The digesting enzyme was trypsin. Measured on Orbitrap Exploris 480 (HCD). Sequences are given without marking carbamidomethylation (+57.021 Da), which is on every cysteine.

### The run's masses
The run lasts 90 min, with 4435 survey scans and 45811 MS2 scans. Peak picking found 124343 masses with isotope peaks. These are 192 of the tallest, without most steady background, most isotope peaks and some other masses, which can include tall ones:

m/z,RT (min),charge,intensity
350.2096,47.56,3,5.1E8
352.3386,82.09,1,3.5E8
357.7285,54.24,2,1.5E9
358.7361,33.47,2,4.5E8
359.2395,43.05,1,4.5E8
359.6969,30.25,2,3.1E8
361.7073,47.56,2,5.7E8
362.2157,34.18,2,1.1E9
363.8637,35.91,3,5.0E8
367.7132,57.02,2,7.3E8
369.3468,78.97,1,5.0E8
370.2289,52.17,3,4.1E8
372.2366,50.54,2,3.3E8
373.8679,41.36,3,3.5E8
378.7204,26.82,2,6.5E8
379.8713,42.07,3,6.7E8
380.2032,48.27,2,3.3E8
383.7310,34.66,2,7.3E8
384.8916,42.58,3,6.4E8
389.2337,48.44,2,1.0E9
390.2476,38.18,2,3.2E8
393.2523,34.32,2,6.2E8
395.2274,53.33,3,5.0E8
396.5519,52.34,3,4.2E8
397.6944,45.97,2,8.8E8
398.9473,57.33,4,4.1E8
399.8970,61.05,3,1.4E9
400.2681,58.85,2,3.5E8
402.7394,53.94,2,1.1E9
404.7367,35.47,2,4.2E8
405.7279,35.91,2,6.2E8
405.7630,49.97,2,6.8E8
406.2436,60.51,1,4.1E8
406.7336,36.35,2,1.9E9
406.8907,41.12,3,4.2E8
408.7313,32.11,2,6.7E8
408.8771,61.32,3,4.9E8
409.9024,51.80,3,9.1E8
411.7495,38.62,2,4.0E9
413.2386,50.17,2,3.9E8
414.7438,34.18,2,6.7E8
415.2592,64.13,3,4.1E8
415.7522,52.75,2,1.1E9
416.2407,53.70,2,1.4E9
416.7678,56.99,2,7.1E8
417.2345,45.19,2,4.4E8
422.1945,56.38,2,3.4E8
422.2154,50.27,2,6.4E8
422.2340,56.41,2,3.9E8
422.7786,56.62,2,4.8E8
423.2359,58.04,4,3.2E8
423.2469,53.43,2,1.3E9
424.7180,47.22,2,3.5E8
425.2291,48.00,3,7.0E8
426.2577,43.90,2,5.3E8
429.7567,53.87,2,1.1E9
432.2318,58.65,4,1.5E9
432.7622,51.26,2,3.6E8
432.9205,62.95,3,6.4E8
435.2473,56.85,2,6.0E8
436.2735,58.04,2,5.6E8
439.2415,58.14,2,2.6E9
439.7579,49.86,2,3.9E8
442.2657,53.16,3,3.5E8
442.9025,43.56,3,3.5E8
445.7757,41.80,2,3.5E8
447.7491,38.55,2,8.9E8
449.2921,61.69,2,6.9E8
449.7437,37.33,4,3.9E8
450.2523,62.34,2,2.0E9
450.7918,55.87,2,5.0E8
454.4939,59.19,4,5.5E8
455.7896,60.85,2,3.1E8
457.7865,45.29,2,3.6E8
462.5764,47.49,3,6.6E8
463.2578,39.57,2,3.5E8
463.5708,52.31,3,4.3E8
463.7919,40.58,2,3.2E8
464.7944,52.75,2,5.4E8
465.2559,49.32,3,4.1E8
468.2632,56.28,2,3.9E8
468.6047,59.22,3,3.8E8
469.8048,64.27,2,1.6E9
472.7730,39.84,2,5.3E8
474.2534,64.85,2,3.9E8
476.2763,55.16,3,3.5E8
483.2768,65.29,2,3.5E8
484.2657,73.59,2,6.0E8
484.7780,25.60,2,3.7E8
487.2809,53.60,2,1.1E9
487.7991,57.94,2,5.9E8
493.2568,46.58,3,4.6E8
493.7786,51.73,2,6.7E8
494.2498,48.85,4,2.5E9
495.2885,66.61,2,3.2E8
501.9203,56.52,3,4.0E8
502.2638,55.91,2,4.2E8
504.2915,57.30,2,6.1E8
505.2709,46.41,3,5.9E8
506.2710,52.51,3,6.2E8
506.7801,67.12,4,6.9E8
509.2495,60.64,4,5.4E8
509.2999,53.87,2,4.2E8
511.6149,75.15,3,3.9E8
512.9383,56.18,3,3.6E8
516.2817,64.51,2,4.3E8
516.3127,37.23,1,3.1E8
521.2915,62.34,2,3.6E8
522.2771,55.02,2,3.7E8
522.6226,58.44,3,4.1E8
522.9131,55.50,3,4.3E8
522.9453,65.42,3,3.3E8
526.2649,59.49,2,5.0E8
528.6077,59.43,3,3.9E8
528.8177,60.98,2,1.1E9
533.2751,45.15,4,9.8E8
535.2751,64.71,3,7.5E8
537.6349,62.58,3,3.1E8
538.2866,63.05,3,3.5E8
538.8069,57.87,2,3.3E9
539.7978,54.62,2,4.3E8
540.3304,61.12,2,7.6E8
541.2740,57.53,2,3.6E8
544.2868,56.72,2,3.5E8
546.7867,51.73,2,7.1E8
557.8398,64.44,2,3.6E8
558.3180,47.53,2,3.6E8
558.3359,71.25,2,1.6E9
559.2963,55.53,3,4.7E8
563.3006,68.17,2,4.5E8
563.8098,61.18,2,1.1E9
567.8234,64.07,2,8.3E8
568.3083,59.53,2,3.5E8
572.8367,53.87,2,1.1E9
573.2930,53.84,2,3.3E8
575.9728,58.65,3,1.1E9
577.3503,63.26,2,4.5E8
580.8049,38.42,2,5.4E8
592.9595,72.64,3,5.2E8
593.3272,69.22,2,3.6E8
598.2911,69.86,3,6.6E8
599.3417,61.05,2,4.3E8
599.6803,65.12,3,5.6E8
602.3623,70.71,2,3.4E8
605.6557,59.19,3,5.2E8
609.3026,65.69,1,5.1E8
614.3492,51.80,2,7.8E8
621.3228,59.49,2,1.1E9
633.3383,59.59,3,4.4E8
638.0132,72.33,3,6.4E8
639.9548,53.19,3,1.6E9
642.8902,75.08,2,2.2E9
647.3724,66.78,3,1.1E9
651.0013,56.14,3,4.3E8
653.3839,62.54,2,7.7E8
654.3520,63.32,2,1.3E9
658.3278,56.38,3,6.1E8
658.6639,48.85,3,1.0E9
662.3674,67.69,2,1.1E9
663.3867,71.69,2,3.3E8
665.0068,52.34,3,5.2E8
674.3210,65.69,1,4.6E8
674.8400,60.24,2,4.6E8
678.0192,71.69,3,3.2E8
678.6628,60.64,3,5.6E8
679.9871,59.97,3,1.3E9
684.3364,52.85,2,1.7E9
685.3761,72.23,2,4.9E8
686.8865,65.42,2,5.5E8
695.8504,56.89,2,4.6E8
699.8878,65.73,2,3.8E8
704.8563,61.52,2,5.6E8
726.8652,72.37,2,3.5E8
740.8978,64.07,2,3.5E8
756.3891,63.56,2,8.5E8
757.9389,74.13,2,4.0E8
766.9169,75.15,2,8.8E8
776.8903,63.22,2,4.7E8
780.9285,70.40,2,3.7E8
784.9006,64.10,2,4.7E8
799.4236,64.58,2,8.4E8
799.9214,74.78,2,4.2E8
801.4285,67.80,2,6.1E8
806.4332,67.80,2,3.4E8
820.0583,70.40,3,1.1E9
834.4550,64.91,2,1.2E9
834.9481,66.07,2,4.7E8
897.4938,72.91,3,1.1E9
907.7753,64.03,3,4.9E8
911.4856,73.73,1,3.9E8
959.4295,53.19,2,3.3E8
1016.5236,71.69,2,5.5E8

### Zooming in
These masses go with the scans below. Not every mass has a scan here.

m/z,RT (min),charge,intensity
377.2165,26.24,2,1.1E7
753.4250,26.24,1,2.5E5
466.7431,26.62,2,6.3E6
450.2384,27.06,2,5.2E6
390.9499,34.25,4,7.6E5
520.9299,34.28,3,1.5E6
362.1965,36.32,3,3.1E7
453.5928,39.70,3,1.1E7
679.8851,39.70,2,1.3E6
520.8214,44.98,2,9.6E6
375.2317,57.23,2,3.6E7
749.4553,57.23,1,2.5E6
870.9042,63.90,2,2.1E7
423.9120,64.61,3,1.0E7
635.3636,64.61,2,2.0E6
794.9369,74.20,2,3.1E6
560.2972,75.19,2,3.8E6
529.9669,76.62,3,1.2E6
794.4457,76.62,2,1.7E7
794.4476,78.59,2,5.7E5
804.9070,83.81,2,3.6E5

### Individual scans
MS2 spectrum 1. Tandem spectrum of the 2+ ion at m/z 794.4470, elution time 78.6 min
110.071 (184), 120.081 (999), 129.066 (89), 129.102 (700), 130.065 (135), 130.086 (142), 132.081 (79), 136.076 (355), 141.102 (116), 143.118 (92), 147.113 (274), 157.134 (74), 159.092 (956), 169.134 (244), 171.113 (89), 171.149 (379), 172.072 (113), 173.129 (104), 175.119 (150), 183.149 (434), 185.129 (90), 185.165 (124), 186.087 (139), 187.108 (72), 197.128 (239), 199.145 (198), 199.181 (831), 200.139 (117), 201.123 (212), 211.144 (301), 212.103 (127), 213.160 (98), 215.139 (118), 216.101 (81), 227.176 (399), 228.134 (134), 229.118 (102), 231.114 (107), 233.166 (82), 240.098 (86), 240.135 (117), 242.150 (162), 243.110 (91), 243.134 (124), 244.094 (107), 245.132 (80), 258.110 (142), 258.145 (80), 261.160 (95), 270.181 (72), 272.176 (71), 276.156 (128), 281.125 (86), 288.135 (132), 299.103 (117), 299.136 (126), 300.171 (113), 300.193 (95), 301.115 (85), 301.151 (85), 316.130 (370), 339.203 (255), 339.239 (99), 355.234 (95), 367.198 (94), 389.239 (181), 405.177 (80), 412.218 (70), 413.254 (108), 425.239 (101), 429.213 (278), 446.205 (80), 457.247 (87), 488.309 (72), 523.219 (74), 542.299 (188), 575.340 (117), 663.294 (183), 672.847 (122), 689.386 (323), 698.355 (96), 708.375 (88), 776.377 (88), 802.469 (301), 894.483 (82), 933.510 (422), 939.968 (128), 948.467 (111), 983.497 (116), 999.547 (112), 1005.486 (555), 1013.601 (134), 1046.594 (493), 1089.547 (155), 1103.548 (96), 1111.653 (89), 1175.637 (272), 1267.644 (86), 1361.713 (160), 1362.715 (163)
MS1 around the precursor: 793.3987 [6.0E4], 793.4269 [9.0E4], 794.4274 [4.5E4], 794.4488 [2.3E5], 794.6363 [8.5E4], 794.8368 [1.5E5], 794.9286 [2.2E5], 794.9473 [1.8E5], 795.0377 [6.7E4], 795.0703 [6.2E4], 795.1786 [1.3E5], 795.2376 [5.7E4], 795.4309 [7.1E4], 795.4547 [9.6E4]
Leading candidate: ILWELMINSVIEK (firm, 99%)
Assignments: y1-H2O 129.102 | y1-NH3 130.086 | y1 147.113 | immonium W 159.092 | a2 199.181 | b2 227.176 | y2-H2O 258.145 | y2 276.156 | internal SVI 300.193 | internal NSV 301.151 | y3 389.239 | b3 413.254 | internal LWE 429.213 | internal MINS 446.205 | y4 488.309 | b4 542.299 | y5 575.340 | y11-NH3++ 672.847 | y6 689.386 | y7 802.469 | y8 933.510 | y9 1046.594 | y10 1175.637 | y11 1361.713 | y11 iso1 1362.715

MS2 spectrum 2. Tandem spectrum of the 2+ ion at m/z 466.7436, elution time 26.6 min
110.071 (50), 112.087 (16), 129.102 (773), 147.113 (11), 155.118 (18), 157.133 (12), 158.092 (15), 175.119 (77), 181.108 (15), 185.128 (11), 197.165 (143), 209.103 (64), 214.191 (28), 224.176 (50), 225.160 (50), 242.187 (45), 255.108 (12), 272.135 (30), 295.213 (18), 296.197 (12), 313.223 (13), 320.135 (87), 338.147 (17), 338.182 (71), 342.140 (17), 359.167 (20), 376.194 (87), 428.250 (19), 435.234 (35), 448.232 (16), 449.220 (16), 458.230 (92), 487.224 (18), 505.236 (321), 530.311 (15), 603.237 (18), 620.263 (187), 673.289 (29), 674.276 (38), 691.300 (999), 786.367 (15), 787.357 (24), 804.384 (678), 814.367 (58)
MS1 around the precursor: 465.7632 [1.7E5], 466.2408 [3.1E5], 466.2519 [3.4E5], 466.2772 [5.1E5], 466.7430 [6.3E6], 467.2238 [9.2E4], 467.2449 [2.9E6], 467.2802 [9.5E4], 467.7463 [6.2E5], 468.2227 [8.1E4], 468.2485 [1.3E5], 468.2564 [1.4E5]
Leading candidate: KLADESNR (firm, 99%)
Assignments: immonium R-NH3 112.087 | internal LA-CO 157.133 | y1-NH3 158.092 | y1 175.119 | internal LA 185.128 | a2 214.191 | b2-H2O 224.176 | b2-NH3 225.160 | b2 242.187 | y2-NH3 272.135 | b3-H2O 295.213 | b3-NH3 296.197 | b3 313.223 | y3-NH3 359.167 | y3 376.194 | b4 428.250 | prec-NH3++ 458.230 | y4-H2O 487.224 | y4 505.236 | y5-NH3 603.237 | y5 620.263 | y6-H2O 673.289 | y6-NH3 674.276 | y6 691.300 | y7-H2O 786.367 | y7-NH3 787.357 | y7 804.384

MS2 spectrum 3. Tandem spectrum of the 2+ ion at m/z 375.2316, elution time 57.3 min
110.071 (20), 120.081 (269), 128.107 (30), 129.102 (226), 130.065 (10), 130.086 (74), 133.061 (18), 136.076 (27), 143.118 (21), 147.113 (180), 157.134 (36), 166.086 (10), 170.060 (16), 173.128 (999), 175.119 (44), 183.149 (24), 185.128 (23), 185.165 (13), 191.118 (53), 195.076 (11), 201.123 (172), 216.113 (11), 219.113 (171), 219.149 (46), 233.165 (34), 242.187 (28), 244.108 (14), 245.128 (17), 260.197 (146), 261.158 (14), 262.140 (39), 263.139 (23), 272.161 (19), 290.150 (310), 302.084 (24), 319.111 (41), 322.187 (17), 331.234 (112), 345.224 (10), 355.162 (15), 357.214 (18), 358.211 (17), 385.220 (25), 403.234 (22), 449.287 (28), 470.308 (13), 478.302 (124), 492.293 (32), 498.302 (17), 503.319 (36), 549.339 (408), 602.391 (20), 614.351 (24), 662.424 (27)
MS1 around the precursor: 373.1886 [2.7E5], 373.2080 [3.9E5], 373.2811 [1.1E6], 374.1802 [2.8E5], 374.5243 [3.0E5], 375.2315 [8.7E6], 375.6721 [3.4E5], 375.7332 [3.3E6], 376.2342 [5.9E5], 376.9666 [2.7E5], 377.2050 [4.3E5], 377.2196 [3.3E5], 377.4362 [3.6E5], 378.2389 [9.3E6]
Leading candidate: SLAFALK (firm, 99%)
Assignments: immonium F 120.081 | y1-H2O 129.102 | y1-NH3 130.086 | y1 147.113 | internal LA-CO 157.134 | a2 173.128 | internal LA 185.128 | internal AF-CO 191.118 | b2 201.123 | internal AF 219.113 | y2-H2O 242.187 | y2 260.197 | b3 272.161 | internal AFA 290.150 | y3 331.234 | internal LAFA 403.234 | y4 478.302 | y5 549.339 | y6 662.424

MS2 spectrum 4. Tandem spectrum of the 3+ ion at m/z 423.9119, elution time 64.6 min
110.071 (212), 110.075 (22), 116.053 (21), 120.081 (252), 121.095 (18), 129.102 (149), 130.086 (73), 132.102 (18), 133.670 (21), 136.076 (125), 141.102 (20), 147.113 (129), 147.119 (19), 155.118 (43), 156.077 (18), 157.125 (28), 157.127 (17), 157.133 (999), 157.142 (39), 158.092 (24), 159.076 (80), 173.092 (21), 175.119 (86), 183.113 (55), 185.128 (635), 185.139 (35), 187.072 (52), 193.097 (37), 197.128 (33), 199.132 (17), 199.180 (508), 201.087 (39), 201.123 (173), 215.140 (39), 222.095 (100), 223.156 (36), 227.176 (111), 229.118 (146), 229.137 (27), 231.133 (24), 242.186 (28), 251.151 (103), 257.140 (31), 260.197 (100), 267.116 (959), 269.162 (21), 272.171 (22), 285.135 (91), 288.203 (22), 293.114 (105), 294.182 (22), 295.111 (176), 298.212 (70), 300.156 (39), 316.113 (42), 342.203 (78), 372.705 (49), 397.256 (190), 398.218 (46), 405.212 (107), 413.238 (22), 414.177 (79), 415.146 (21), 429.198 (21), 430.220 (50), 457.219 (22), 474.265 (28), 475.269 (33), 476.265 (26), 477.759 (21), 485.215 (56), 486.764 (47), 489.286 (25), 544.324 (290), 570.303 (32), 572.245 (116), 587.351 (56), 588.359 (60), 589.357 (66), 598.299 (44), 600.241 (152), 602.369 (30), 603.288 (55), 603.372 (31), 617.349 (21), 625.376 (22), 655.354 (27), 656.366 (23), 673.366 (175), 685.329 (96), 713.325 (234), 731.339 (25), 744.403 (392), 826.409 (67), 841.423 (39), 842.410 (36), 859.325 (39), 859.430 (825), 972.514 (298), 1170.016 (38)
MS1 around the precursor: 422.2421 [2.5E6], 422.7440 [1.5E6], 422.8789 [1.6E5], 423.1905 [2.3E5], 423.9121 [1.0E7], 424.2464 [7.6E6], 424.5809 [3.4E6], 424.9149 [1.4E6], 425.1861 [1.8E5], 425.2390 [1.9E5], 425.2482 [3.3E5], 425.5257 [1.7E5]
Leading candidate: LALLDAEFHLK (firm, 99%)
Assignments: immonium H 110.071 | immonium F 120.081 | y1-H2O 129.102 | y1-NH3 130.086 | y1 147.113 | a2 157.133 | internal DA-CO 159.076 | internal AE-CO 173.092 | b2 185.128 | internal DA 187.072 | y3++ 199.132 | internal LL-CO 199.180 | internal AE 201.087 | internal LD-CO 201.123 | internal HL-CO 223.156 | internal LL 227.176 | internal LD 229.118 | y2-H2O 242.186 | internal HL 251.151 | internal FH-CO 257.140 | y2 260.197 | internal FH 285.135 | b3 298.212 | internal LDA 300.156 | internal DAE 316.113 | internal LLD 342.203 | y6++ 372.705 | y3 397.256 | internal FHL 398.218 | internal ALLD 413.238 | internal EFH 414.177 | internal LDAE 429.198 | y7++ 430.220 | y8-H2O++ 477.759 | internal AEFH 485.215 | y8++ 486.764 | y4 544.324 | y10-NH3++ 570.303 | y5-H2O 655.354 | y5 673.366 | y6 744.403 | y7-H2O 841.423 | y7-NH3 842.410 | y7 859.430 | y8 972.514

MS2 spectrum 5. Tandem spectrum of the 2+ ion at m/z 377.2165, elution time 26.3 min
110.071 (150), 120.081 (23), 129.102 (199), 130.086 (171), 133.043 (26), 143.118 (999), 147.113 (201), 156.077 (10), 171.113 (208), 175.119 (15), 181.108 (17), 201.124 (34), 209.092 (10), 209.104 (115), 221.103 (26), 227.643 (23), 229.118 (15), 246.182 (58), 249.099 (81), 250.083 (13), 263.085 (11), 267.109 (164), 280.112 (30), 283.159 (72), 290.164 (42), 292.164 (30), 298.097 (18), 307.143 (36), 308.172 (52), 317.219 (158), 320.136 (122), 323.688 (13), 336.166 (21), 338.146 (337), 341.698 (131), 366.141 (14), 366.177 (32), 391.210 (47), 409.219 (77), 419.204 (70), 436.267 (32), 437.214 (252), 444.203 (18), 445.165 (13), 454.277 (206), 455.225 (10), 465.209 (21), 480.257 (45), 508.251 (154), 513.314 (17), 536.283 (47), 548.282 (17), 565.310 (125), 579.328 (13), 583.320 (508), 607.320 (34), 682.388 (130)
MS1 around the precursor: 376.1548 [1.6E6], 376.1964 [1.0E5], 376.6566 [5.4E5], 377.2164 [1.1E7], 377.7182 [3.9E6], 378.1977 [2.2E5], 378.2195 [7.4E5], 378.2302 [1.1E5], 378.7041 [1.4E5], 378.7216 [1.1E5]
Leading candidate: AVEHAVK (firm, 98%)
Assignments: immonium H 110.071 | y1-H2O 129.102 | y1-NH3 130.086 | a2 143.118 | y1 147.113 | b2 171.113 | internal HA-CO 181.108 | internal VE-CO 201.124 | internal HA 209.104 | y4++ 227.643 | internal VE 229.118 | y2 246.182 | internal EH-H2O 249.099 | internal EH 267.109 | y5-H2O++ 283.159 | y5++ 292.164 | internal HAV 308.172 | y3 317.219 | internal EHA-H2O 320.136 | internal EHA 338.146 | y6++ 341.698 | internal VEH 366.177 | a4 409.219 | b4-H2O 419.204 | y4-H2O 436.267 | b4 437.214 | y4 454.277 | a5 480.257 | b5 508.251 | y5-H2O 565.310 | a6 579.328 | y5 583.320 | b6 607.320 | y6 682.388

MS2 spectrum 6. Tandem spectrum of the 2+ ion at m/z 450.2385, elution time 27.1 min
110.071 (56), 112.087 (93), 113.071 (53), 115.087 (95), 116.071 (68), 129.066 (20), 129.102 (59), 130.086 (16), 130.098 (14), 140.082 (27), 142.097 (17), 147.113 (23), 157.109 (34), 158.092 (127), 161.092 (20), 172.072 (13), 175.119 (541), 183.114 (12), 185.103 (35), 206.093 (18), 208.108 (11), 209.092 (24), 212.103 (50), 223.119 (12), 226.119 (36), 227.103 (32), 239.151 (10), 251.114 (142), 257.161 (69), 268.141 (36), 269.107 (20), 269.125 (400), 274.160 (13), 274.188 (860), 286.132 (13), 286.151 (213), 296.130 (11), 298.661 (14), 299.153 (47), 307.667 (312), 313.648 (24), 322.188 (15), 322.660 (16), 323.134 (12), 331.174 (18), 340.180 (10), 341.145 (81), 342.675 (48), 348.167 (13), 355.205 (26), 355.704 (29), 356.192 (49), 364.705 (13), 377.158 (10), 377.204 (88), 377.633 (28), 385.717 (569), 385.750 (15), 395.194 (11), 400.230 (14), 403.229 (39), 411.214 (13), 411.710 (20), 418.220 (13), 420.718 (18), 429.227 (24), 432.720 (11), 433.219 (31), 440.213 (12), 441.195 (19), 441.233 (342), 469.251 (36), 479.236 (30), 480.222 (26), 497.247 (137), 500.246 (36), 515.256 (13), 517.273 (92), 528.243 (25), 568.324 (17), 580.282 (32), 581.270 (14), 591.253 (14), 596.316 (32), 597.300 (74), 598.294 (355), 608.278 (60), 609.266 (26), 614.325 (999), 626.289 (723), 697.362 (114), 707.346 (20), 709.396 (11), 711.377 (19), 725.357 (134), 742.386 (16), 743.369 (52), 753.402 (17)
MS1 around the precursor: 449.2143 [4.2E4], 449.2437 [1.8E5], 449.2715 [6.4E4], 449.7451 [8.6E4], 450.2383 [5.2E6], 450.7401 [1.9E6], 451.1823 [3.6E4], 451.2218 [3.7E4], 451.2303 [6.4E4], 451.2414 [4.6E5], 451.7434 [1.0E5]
Leading candidate: ERPNEVR (firm, 99%)
Assignments: immonium R-NH3 112.087 | y1-H2O 157.109 | y1-NH3 158.092 | y1 175.119 | internal PN 212.103 | y2-NH3 257.161 | b2-H2O 268.141 | b2-NH3 269.125 | y2 274.188 | b2 286.151 | y5-H2O++ 298.661 | y5-NH3++ 299.153 | y5++ 307.667 | b5++ 313.648 | internal PNE-H2O 323.134 | internal PNE 341.145 | a3 355.205 | y6-NH3++ 377.204 | y6++ 385.717 | y3 403.229 | internal PNEV 440.213 | prec-H2O++ 441.233 | a4 469.251 | b4-H2O 479.236 | b4-NH3 480.222 | b4 497.247 | y4-NH3 500.246 | y4 517.273 | y5-H2O 596.316 | y5-NH3 597.300 | a5 598.294 | b5-H2O 608.278 | b5-NH3 609.266 | y5 614.325 | b5 626.289 | a6 697.362 | b6-H2O 707.346 | b6 725.357 | y6-NH3 753.402

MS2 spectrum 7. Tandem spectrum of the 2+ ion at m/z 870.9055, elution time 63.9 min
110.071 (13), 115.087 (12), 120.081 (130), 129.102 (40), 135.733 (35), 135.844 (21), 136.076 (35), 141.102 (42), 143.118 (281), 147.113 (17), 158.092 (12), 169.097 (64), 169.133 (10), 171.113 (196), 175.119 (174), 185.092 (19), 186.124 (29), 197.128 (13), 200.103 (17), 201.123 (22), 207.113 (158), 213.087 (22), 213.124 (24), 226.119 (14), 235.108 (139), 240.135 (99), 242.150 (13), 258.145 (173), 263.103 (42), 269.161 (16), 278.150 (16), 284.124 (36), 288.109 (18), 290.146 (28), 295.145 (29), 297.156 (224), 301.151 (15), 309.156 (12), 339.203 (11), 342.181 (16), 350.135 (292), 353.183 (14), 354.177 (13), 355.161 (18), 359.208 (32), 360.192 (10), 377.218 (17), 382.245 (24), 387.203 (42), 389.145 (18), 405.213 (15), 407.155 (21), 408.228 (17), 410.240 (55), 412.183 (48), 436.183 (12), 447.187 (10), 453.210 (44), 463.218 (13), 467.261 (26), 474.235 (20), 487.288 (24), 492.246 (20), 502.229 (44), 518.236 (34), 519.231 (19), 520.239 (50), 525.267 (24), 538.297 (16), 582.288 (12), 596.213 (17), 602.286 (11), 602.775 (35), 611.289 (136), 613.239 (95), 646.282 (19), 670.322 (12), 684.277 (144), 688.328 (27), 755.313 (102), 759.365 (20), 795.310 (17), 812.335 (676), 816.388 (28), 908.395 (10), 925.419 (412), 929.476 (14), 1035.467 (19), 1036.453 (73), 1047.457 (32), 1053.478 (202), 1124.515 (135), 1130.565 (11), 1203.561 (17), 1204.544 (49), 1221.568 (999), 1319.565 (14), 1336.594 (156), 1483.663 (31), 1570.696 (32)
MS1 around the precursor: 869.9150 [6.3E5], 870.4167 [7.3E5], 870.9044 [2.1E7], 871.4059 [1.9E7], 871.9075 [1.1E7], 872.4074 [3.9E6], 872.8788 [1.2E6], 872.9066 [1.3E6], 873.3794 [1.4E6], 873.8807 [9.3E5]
Leading candidate: GISFDPAQLGAACYDR (firm, 99%)
Assignments: immonium F 120.081 | immonium Y 136.076 | internal PA-CO 141.102 | a2 143.118 | y1-NH3 158.092 | internal PA 169.097 | b2 171.113 | y1 175.119 | internal DP-CO 185.092 | internal AQ 200.103 | internal IS 201.123 | internal SF-CO 207.113 | internal DP 213.087 | internal SF 235.108 | b3-H2O 240.135 | internal QL 242.150 | b3 258.145 | internal FD 263.103 | internal DPA 284.124 | y2 290.146 | internal PAQ 297.156 | internal SFD 350.135 | a4 377.218 | b4-H2O 387.203 | b4 405.213 | internal PAQL 410.240 | internal DPAQ 412.183 | y3-NH3 436.183 | internal SFDP 447.187 | y3 453.210 | y8++ 463.218 | internal PAQLG 467.261 | a5 492.246 | b5-H2O 502.229 | y9-H2O++ 518.236 | b5 520.239 | internal PAQLGA 538.297 | y4-NH3 596.213 | y11-H2O++ 602.286 | y11-NH3++ 602.775 | y11++ 611.289 | y4 613.239 | b7-H2O 670.322 | y5 684.277 | b7 688.328 | y6 755.313 | y7-NH3 795.310 | y7 812.335 | b8 816.388 | y8-NH3 908.395 | y8 925.419 | b9 929.476 | y9-H2O 1035.467 | y9-NH3 1036.453 | y9 1053.478 | y10 1124.515 | y11-H2O 1203.561 | y11-NH3 1204.544 | y11 1221.568 | y12-NH3 1319.565 | y12 1336.594 | y13 1483.663 | y14 1570.696

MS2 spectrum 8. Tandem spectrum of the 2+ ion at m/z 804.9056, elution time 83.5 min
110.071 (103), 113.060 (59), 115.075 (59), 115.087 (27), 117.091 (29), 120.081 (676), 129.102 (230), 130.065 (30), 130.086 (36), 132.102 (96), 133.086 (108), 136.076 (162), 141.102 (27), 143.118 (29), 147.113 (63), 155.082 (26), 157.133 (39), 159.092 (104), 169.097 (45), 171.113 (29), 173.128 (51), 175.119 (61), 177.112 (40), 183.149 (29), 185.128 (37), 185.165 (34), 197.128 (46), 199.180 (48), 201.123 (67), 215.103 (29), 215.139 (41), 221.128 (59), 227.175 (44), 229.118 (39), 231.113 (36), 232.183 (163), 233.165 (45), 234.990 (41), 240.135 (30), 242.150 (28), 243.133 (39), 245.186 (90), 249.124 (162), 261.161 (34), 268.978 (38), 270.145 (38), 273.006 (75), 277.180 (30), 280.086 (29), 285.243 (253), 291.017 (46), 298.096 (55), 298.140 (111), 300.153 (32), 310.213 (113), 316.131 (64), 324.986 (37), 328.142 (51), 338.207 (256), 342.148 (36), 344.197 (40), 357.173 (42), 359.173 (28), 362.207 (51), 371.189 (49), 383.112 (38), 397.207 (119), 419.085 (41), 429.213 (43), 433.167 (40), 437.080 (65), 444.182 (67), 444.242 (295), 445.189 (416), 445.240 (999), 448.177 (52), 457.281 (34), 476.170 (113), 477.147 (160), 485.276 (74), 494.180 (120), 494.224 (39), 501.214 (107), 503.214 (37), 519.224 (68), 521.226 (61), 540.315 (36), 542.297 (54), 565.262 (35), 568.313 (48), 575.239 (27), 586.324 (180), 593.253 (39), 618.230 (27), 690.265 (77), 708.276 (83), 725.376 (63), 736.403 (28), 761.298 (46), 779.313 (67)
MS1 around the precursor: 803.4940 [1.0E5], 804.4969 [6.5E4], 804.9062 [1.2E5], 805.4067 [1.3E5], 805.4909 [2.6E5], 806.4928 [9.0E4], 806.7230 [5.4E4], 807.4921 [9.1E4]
Leading candidate: none found

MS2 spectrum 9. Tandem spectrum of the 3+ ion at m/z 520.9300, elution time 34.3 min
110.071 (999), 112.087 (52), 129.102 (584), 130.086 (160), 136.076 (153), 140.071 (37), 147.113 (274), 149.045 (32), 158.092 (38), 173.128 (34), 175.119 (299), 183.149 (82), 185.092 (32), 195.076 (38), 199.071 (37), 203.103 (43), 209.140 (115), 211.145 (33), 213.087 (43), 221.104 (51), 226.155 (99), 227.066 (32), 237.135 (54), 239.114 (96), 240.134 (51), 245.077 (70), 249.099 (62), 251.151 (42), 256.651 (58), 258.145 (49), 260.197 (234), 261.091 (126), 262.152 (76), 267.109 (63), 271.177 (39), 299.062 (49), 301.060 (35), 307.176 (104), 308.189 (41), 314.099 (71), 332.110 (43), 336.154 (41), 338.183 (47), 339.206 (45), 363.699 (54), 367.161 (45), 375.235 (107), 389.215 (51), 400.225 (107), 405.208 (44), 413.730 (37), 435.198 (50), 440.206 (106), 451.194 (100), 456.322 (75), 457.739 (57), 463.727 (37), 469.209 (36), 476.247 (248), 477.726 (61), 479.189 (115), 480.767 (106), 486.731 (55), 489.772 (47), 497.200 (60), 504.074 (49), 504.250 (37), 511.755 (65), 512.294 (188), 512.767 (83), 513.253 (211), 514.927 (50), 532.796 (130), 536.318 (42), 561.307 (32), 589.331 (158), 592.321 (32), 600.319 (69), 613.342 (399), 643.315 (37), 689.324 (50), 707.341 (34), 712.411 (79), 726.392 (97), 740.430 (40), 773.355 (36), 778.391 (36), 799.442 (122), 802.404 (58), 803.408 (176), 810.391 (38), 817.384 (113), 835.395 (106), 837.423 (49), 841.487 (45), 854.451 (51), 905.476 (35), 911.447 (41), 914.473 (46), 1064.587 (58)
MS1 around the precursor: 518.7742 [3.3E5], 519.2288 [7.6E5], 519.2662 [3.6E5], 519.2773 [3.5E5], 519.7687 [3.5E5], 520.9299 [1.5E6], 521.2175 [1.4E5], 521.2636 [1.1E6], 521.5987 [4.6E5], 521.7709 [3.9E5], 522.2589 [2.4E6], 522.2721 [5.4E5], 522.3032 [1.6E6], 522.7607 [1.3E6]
Leading candidate: ETEHPIQHLSGGQK (firm, 99%)
Assignments: immonium H 110.071 | y1-H2O 129.102 | y1-NH3 130.086 | y1 147.113 | a2 203.103 | b2-H2O 213.087 | y2-NH3 258.145 | internal HLS 338.183 | internal PIQ 339.206 | y7++ 363.699 | y4 389.215 | y5 476.247 | b8-H2O++ 477.726 | b4-H2O 479.189 | b8++ 486.731 | b4 497.200 | prec-H2O+++ 514.927 | y10++ 532.796 | y6 589.331 | y11-H2O++ 592.321 | b6-H2O 689.324 | b6 707.341 | y7 726.392 | b7-H2O 817.384 | b7 835.395 | y8-NH3 837.423 | y8 854.451 | y10 1064.587

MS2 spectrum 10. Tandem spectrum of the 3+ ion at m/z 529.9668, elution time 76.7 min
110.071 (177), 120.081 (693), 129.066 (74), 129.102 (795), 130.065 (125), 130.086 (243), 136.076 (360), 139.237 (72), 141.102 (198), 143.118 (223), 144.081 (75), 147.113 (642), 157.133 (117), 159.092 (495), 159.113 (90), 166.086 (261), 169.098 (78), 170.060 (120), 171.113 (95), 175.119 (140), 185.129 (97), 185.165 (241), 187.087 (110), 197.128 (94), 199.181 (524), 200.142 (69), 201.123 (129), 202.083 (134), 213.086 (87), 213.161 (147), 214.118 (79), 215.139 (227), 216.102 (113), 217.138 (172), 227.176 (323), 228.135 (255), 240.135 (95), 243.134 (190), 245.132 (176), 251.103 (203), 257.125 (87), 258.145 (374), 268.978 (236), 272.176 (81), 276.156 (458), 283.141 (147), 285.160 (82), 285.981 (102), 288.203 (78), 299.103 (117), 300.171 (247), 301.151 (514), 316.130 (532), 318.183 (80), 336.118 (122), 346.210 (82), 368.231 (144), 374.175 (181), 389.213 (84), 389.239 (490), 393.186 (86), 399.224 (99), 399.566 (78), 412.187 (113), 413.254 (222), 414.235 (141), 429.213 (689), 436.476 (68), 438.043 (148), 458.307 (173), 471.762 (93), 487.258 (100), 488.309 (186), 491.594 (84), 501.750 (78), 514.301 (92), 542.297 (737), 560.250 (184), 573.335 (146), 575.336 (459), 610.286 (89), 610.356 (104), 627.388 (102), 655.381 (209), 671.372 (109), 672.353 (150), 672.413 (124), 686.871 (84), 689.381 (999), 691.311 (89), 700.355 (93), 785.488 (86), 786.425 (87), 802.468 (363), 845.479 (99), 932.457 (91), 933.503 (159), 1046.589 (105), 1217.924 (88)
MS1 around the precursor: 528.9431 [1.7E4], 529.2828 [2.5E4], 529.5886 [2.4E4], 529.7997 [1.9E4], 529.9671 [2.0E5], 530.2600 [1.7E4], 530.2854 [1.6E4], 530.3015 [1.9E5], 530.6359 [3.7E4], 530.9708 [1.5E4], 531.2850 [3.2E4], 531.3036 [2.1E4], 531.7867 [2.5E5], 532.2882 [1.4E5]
The same neutral mass as scan 1, in a different charge state, but 2 min earlier. Recurring here: that scan's y2, y3, y4, y5, y6, y7, y8 and y9.
Leading candidate: ILWELMINSVIEK (firm, 99%)
Assignments: y1-H2O 129.102 | y1-NH3 130.086 | y1 147.113 | immonium W 159.092 | a2 199.181 | b2 227.176 | y2-H2O 258.145 | y2 276.156 | internal NSV-H2O 283.141 | internal NSV 301.151 | internal ELM 374.175 | y3 389.239 | b3 413.254 | internal INSV 414.235 | internal LWE 429.213 | internal ELMI 487.258 | y4 488.309 | a4 514.301 | b4 542.297 | internal WELM 560.250 | y5 575.336 | a5 627.388 | b5 655.381 | y6-H2O 671.372 | y6-NH3 672.353 | y6 689.381 | b6 786.425 | y7 802.468 | y8 933.503 | y9 1046.589

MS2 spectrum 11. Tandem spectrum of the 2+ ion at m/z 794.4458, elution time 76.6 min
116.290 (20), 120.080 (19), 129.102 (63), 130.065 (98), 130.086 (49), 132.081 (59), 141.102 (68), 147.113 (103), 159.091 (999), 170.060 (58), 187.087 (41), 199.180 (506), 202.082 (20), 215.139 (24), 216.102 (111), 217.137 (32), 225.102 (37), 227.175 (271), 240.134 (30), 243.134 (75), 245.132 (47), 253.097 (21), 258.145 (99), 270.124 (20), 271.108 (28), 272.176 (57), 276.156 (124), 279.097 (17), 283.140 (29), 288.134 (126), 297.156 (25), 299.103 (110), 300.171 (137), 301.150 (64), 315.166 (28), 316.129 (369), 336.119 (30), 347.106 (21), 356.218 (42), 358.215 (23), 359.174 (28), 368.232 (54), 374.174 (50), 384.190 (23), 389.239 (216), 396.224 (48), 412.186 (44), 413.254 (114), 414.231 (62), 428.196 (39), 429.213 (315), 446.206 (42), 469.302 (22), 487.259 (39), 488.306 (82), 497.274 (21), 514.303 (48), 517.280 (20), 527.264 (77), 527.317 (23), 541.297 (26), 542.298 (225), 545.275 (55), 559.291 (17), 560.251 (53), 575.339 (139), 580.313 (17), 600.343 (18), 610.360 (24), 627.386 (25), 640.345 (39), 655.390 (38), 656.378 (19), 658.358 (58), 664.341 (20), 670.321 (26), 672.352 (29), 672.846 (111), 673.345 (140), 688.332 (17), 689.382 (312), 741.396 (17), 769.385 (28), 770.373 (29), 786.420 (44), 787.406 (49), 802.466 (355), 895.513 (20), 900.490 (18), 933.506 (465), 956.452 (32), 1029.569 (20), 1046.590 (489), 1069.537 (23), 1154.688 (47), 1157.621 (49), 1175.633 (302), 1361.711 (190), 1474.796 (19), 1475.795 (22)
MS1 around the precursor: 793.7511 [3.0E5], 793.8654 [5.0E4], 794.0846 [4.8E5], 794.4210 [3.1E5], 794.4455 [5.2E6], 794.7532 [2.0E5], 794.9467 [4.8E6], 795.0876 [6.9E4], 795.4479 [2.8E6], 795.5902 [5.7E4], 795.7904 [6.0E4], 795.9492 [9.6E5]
The same neutral mass as scan 10, in a different charge state and at about the same time. The peaks in common include scan 10's y2, y3, y4, y5, y6, y7, y8 and y9.
Leading candidate: ILWELMINSVIEK (firm, 99%)
Assignments: y1-H2O 129.102 | y1-NH3 130.086 | y1 147.113 | immonium W 159.091 | a2 199.180 | internal NS 202.082 | internal EL-CO 215.139 | internal LM-CO 217.137 | b2 227.175 | internal EL 243.134 | internal LM 245.132 | y2-H2O 258.145 | internal LW-CO 272.176 | y2 276.156 | internal NSV-H2O 283.140 | internal WE-CO 288.134 | internal INS-H2O 297.156 | internal LW 300.171 | internal NSV 301.150 | internal INS 315.166 | internal WE 316.129 | internal LMI 358.215 | internal MIN 359.174 | internal ELM 374.174 | y3 389.239 | b3 413.254 | internal INSV 414.231 | internal LWE 429.213 | internal MINS 446.206 | internal ELMI 487.259 | y4 488.306 | a4 514.303 | b4 542.298 | internal WELM 560.251 | y5 575.339 | y6-NH3 672.352 | y11-NH3++ 672.846 | y11-NH3++ iso1 673.345 | y6 689.382 | b6 786.420 | y7 802.466 | y8 933.506 | y9-NH3 1029.569 | y9 1046.590 | y10-H2O 1157.621 | y10 1175.633 | y11 1361.711 | y12 1474.796 | y12 iso1 1475.795

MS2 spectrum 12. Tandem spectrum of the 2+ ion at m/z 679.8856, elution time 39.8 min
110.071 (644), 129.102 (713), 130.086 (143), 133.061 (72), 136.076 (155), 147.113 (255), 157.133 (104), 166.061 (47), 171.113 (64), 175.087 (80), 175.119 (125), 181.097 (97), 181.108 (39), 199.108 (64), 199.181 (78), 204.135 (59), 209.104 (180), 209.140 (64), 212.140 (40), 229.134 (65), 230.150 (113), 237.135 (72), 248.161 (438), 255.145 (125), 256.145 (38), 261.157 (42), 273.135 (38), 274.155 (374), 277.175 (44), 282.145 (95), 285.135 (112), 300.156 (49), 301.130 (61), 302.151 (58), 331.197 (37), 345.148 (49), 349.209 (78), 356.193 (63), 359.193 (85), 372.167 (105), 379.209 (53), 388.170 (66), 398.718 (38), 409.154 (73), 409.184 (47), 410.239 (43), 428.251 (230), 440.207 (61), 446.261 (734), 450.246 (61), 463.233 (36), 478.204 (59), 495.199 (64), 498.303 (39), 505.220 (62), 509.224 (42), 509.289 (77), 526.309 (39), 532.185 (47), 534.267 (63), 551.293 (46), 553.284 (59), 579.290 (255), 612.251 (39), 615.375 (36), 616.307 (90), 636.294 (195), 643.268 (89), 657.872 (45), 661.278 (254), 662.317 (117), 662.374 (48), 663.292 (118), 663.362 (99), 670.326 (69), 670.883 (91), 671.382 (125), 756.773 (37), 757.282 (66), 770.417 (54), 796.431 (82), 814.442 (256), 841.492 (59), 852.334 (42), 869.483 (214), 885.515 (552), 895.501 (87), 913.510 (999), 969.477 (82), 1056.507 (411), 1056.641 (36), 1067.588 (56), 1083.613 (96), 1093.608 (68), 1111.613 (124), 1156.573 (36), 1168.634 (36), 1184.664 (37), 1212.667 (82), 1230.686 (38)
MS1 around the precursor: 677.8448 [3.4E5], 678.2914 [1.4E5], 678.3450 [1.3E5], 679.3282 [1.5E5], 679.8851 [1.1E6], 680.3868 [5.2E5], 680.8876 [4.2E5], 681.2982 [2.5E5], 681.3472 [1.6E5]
Leading candidate: IIDRNTTVPTTK (firm, 99%)
Assignments: y1-H2O 129.102 | y1-NH3 130.086 | y1 147.113 | a2 199.181 | y2-H2O 230.150 | y2 248.161 | internal PTT-H2O 282.145 | internal PTT 300.156 | y3-H2O 331.197 | y3 349.209 | b7-H2O++ 398.718 | y4-H2O 428.251 | y4 446.261 | b4 498.303 | y9++ 509.289 | prec-H2O++ 670.883 | prec-H2O++ iso1 671.382 | b7-H2O 796.431 | b7 814.442 | a8 885.515 | b8-H2O 895.501 | b8 913.510 | a10 1083.613 | b10-H2O 1093.608 | b10 1111.613 | a11 1184.664 | b11 1212.667

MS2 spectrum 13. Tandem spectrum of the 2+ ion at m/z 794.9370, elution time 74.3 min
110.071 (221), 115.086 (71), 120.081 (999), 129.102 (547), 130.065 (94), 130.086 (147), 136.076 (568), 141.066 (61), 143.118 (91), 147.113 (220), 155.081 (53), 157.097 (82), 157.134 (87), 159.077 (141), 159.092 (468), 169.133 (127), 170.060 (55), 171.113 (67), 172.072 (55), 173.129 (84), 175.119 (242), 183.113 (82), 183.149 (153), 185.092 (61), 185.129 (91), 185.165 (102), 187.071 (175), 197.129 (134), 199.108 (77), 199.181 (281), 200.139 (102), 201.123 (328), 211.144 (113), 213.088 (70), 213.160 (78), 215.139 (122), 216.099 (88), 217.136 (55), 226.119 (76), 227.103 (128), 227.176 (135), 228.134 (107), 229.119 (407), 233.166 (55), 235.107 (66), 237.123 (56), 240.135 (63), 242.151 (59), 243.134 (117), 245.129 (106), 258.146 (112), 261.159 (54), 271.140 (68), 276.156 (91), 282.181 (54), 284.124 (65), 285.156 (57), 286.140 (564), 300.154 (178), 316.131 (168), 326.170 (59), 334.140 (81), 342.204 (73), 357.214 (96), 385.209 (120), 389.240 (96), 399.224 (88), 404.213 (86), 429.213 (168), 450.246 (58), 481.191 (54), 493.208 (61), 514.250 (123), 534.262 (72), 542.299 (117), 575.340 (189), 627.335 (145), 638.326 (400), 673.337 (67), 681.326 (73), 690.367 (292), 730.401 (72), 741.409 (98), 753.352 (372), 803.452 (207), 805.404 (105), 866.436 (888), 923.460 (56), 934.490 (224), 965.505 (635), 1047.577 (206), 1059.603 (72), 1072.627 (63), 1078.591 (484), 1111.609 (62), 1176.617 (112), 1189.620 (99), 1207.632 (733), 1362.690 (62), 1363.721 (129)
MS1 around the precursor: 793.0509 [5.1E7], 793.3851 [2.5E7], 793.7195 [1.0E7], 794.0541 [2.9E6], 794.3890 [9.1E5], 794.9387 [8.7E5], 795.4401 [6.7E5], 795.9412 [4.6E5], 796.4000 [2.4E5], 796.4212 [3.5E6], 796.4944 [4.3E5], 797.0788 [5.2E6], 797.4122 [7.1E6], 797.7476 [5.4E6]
Compared with scan 1, this peptide measures about 0.98 Da heavier. The peaks in common include that scan's b2, b4, y1, y2, y3 and y5. Moved by the same mass: that scan's y6 to 690.367, y7 to 803.452, y8 to 934.490, y9 to 1047.577, y10 to 1176.617.
Leading candidate: ILWELMIN[Deamidated]SVIEK (firm, 99%)
Assignments: y1-H2O 129.102 | y1-NH3 130.086 | y1 147.113 | immonium W 159.092 | a2 199.181 | b2 227.176 | y2-H2O 258.146 | y2 276.156 | y3 389.240 | b4 542.299 | y5 575.340 | y6-NH3 673.337 | y6 690.367 | y7 803.452 | y8 934.490 | y9 1047.577 | y10 1176.617 | y11 1362.690

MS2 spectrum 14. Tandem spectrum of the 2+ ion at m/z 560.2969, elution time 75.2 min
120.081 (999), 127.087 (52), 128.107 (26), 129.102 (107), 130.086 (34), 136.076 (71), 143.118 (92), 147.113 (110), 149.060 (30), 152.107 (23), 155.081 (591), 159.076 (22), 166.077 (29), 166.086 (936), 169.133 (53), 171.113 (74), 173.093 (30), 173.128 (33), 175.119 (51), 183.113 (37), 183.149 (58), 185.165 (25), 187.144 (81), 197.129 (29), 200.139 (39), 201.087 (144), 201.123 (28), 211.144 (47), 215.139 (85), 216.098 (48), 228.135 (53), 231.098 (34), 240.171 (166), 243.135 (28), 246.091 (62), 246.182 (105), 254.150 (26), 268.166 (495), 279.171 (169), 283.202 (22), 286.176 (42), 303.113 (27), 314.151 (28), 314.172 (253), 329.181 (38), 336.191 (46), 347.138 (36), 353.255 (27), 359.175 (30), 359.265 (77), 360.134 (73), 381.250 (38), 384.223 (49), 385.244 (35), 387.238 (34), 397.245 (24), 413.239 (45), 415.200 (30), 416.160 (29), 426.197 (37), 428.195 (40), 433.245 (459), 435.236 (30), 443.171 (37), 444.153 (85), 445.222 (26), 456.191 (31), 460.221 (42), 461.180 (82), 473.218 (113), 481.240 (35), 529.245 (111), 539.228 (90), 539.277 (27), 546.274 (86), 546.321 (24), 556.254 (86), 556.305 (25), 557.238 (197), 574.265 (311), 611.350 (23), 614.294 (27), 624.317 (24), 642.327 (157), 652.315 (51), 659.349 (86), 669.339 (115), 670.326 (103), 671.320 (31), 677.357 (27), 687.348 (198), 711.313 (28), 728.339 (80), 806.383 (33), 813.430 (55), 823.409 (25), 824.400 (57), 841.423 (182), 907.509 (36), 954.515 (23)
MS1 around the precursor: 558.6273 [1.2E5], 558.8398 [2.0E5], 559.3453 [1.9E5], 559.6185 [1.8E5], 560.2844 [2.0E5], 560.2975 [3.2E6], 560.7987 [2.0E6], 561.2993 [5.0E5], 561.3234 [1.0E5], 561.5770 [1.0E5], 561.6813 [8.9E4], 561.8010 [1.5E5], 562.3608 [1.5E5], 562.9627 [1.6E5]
Leading candidate: LTGGMNIPGLF (firm, 99%)
Assignments: immonium F 120.081 | internal PG-CO 127.087 | internal GL-CO 143.118 | internal PG 155.081 | internal TG 159.076 | y1 166.086 | internal GL 171.113 | internal IP-CO 183.149 | a2 187.144 | b2-H2O 197.129 | internal NI-CO 200.139 | internal IP 211.144 | b2 215.139 | internal TGG 216.098 | internal NI 228.135 | internal MN 246.091 | b3-H2O 254.150 | internal IPG 268.166 | y2 279.171 | internal GMN 303.113 | b4 329.181 | y3 336.191 | internal TGGM 347.138 | internal MNI 359.175 | internal GGMN 360.134 | internal IPGL 381.250 | y4 433.245 | b5 460.221 | a6 546.274 | b6-H2O 556.254 | b6-NH3 557.238 | b6 574.265 | a7 659.349 | b7-H2O 669.339 | b7-NH3 670.326 | b7 687.348 | a9 813.430 | b9-H2O 823.409 | b9-NH3 824.400 | b9 841.423 | b10 954.515

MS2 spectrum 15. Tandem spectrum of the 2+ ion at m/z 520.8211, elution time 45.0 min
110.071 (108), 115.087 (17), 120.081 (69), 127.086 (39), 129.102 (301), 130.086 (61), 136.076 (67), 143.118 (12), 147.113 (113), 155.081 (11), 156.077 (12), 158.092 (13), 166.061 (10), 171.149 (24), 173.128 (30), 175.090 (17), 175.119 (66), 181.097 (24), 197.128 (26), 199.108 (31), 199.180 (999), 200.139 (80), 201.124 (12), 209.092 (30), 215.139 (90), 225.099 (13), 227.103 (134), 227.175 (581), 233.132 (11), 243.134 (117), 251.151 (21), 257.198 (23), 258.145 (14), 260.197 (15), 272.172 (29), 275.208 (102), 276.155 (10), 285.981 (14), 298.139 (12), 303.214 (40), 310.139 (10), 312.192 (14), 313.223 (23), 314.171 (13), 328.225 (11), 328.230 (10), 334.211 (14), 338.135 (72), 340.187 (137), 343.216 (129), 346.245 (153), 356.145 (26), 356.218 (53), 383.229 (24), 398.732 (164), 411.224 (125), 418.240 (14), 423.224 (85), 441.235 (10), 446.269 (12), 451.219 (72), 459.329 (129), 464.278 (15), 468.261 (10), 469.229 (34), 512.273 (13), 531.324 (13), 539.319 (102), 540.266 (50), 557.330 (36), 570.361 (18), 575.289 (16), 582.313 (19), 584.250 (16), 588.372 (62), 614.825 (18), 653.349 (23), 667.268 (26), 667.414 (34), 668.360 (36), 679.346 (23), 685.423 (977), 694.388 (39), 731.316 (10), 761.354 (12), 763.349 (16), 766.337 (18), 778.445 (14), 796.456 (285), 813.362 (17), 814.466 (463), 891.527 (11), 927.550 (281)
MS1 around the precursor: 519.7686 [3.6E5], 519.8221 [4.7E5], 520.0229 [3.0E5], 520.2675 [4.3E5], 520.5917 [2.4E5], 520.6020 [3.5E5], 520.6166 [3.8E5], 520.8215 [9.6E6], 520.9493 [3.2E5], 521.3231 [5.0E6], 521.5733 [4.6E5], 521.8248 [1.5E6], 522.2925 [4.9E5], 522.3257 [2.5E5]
Leading candidate: ILEPEIAKK (firm, 99%)
Assignments: y1-H2O 129.102 | y1-NH3 130.086 | y1 147.113 | internal EP-CO 199.108 | a2 199.180 | internal AK 200.139 | internal EP-H2O 209.092 | internal LE-CO 215.139 | internal EP 227.103 | b2 227.175 | internal LE 243.134 | y2-H2O 257.198 | y2 275.208 | internal IAK 313.223 | internal EIA 314.171 | a3 328.225 | y6-H2O++ 334.211 | internal EPE-H2O 338.135 | internal LEP 340.187 | y6++ 343.216 | y3 346.245 | internal EPE 356.145 | b3 356.218 | y7-H2O++ 398.732 | internal PEIA 411.224 | y4 459.329 | y8++ 464.278 | internal LEPE 469.229 | internal PEIAK 539.319 | y5-H2O 570.361 | b5 582.313 | y5 588.372 | y6-H2O 667.414 | y6 685.423 | y7-H2O 796.456 | y7 814.466 | y8 927.550

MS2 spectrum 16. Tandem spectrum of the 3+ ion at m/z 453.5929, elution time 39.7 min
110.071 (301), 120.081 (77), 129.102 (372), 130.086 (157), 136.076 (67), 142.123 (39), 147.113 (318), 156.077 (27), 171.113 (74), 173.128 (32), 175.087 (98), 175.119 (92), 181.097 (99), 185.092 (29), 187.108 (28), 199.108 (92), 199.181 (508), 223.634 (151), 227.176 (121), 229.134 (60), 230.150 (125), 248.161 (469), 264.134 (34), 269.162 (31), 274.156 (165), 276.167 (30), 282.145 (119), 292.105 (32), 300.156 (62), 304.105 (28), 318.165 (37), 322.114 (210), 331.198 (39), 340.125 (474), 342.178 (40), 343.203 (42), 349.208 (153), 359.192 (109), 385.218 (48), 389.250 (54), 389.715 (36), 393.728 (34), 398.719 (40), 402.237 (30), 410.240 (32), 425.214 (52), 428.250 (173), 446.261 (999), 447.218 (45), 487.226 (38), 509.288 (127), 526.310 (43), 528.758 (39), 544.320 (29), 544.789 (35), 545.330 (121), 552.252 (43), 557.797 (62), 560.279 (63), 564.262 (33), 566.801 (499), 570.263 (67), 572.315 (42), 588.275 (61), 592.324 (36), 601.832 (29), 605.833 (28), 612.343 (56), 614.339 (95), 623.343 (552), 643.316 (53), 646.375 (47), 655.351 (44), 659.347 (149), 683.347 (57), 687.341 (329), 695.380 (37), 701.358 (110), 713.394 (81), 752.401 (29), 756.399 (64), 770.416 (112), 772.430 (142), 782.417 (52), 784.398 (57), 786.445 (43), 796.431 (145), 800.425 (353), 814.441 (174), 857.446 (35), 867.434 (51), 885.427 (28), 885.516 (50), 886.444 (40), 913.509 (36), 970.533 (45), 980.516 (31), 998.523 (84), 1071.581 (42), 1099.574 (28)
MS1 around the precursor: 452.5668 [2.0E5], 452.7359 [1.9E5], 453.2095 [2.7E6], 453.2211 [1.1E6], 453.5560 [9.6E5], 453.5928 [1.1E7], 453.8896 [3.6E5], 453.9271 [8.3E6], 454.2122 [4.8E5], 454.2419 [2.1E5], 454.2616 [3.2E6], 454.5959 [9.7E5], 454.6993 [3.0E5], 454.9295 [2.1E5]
Same neutral mass as scan 12, at another charge and at about the same time. Recurring here: scan 12's b7, b8, y1, y2, y3, y4 and y9++.
Leading candidate: IIDRNTTVPTTK (firm, 99%)
Assignments: y1-H2O 129.102 | y1-NH3 130.086 | y1 147.113 | internal PT-CO 171.113 | internal PT-H2O 181.097 | internal PT 199.108 | a2 199.181 | y4++ 223.634 | b2 227.176 | y2-H2O 230.150 | y2 248.161 | internal PTT-H2O 282.145 | internal PTT 300.156 | y3-H2O 331.198 | y3 349.208 | internal IDR 385.218 | b7-H2O++ 398.719 | y4-H2O 428.250 | y4 446.261 | internal DRNT 487.226 | y9++ 509.288 | y5 545.330 | y10-H2O++ 557.797 | y10++ 566.801 | b5 612.343 | y11-H2O++ 614.339 | y11++ 623.343 | y6 646.375 | b6-H2O 695.380 | b6 713.394 | a7 786.445 | b7-H2O 796.431 | b7 814.441 | a8 885.516 | b8 913.509

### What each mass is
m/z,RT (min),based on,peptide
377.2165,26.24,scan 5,AVEHAVK
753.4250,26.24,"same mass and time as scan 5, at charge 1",AVEHAVK
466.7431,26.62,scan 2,KLADESNR
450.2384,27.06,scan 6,ERPNEVR
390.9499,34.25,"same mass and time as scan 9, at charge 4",ETEHPIQHLSGGQK
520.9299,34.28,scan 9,ETEHPIQHLSGGQK
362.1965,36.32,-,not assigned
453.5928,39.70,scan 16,IIDRNTTVPTTK
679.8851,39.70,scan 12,IIDRNTTVPTTK
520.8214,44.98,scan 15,ILEPEIAKK
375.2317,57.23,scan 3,SLAFALK
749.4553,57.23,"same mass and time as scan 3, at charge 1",SLAFALK
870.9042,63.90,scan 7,GISFDPAQLGAACYDR
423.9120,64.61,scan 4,LALLDAEFHLK
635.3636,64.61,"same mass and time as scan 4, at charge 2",LALLDAEFHLK
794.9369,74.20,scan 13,ILWELMIN[Deamidated]SVIEK
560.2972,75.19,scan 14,LTGGMNIPGLF
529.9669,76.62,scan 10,ILWELMINSVIEK
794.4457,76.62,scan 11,ILWELMINSVIEK
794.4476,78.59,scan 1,ILWELMINSVIEK
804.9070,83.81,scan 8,not assigned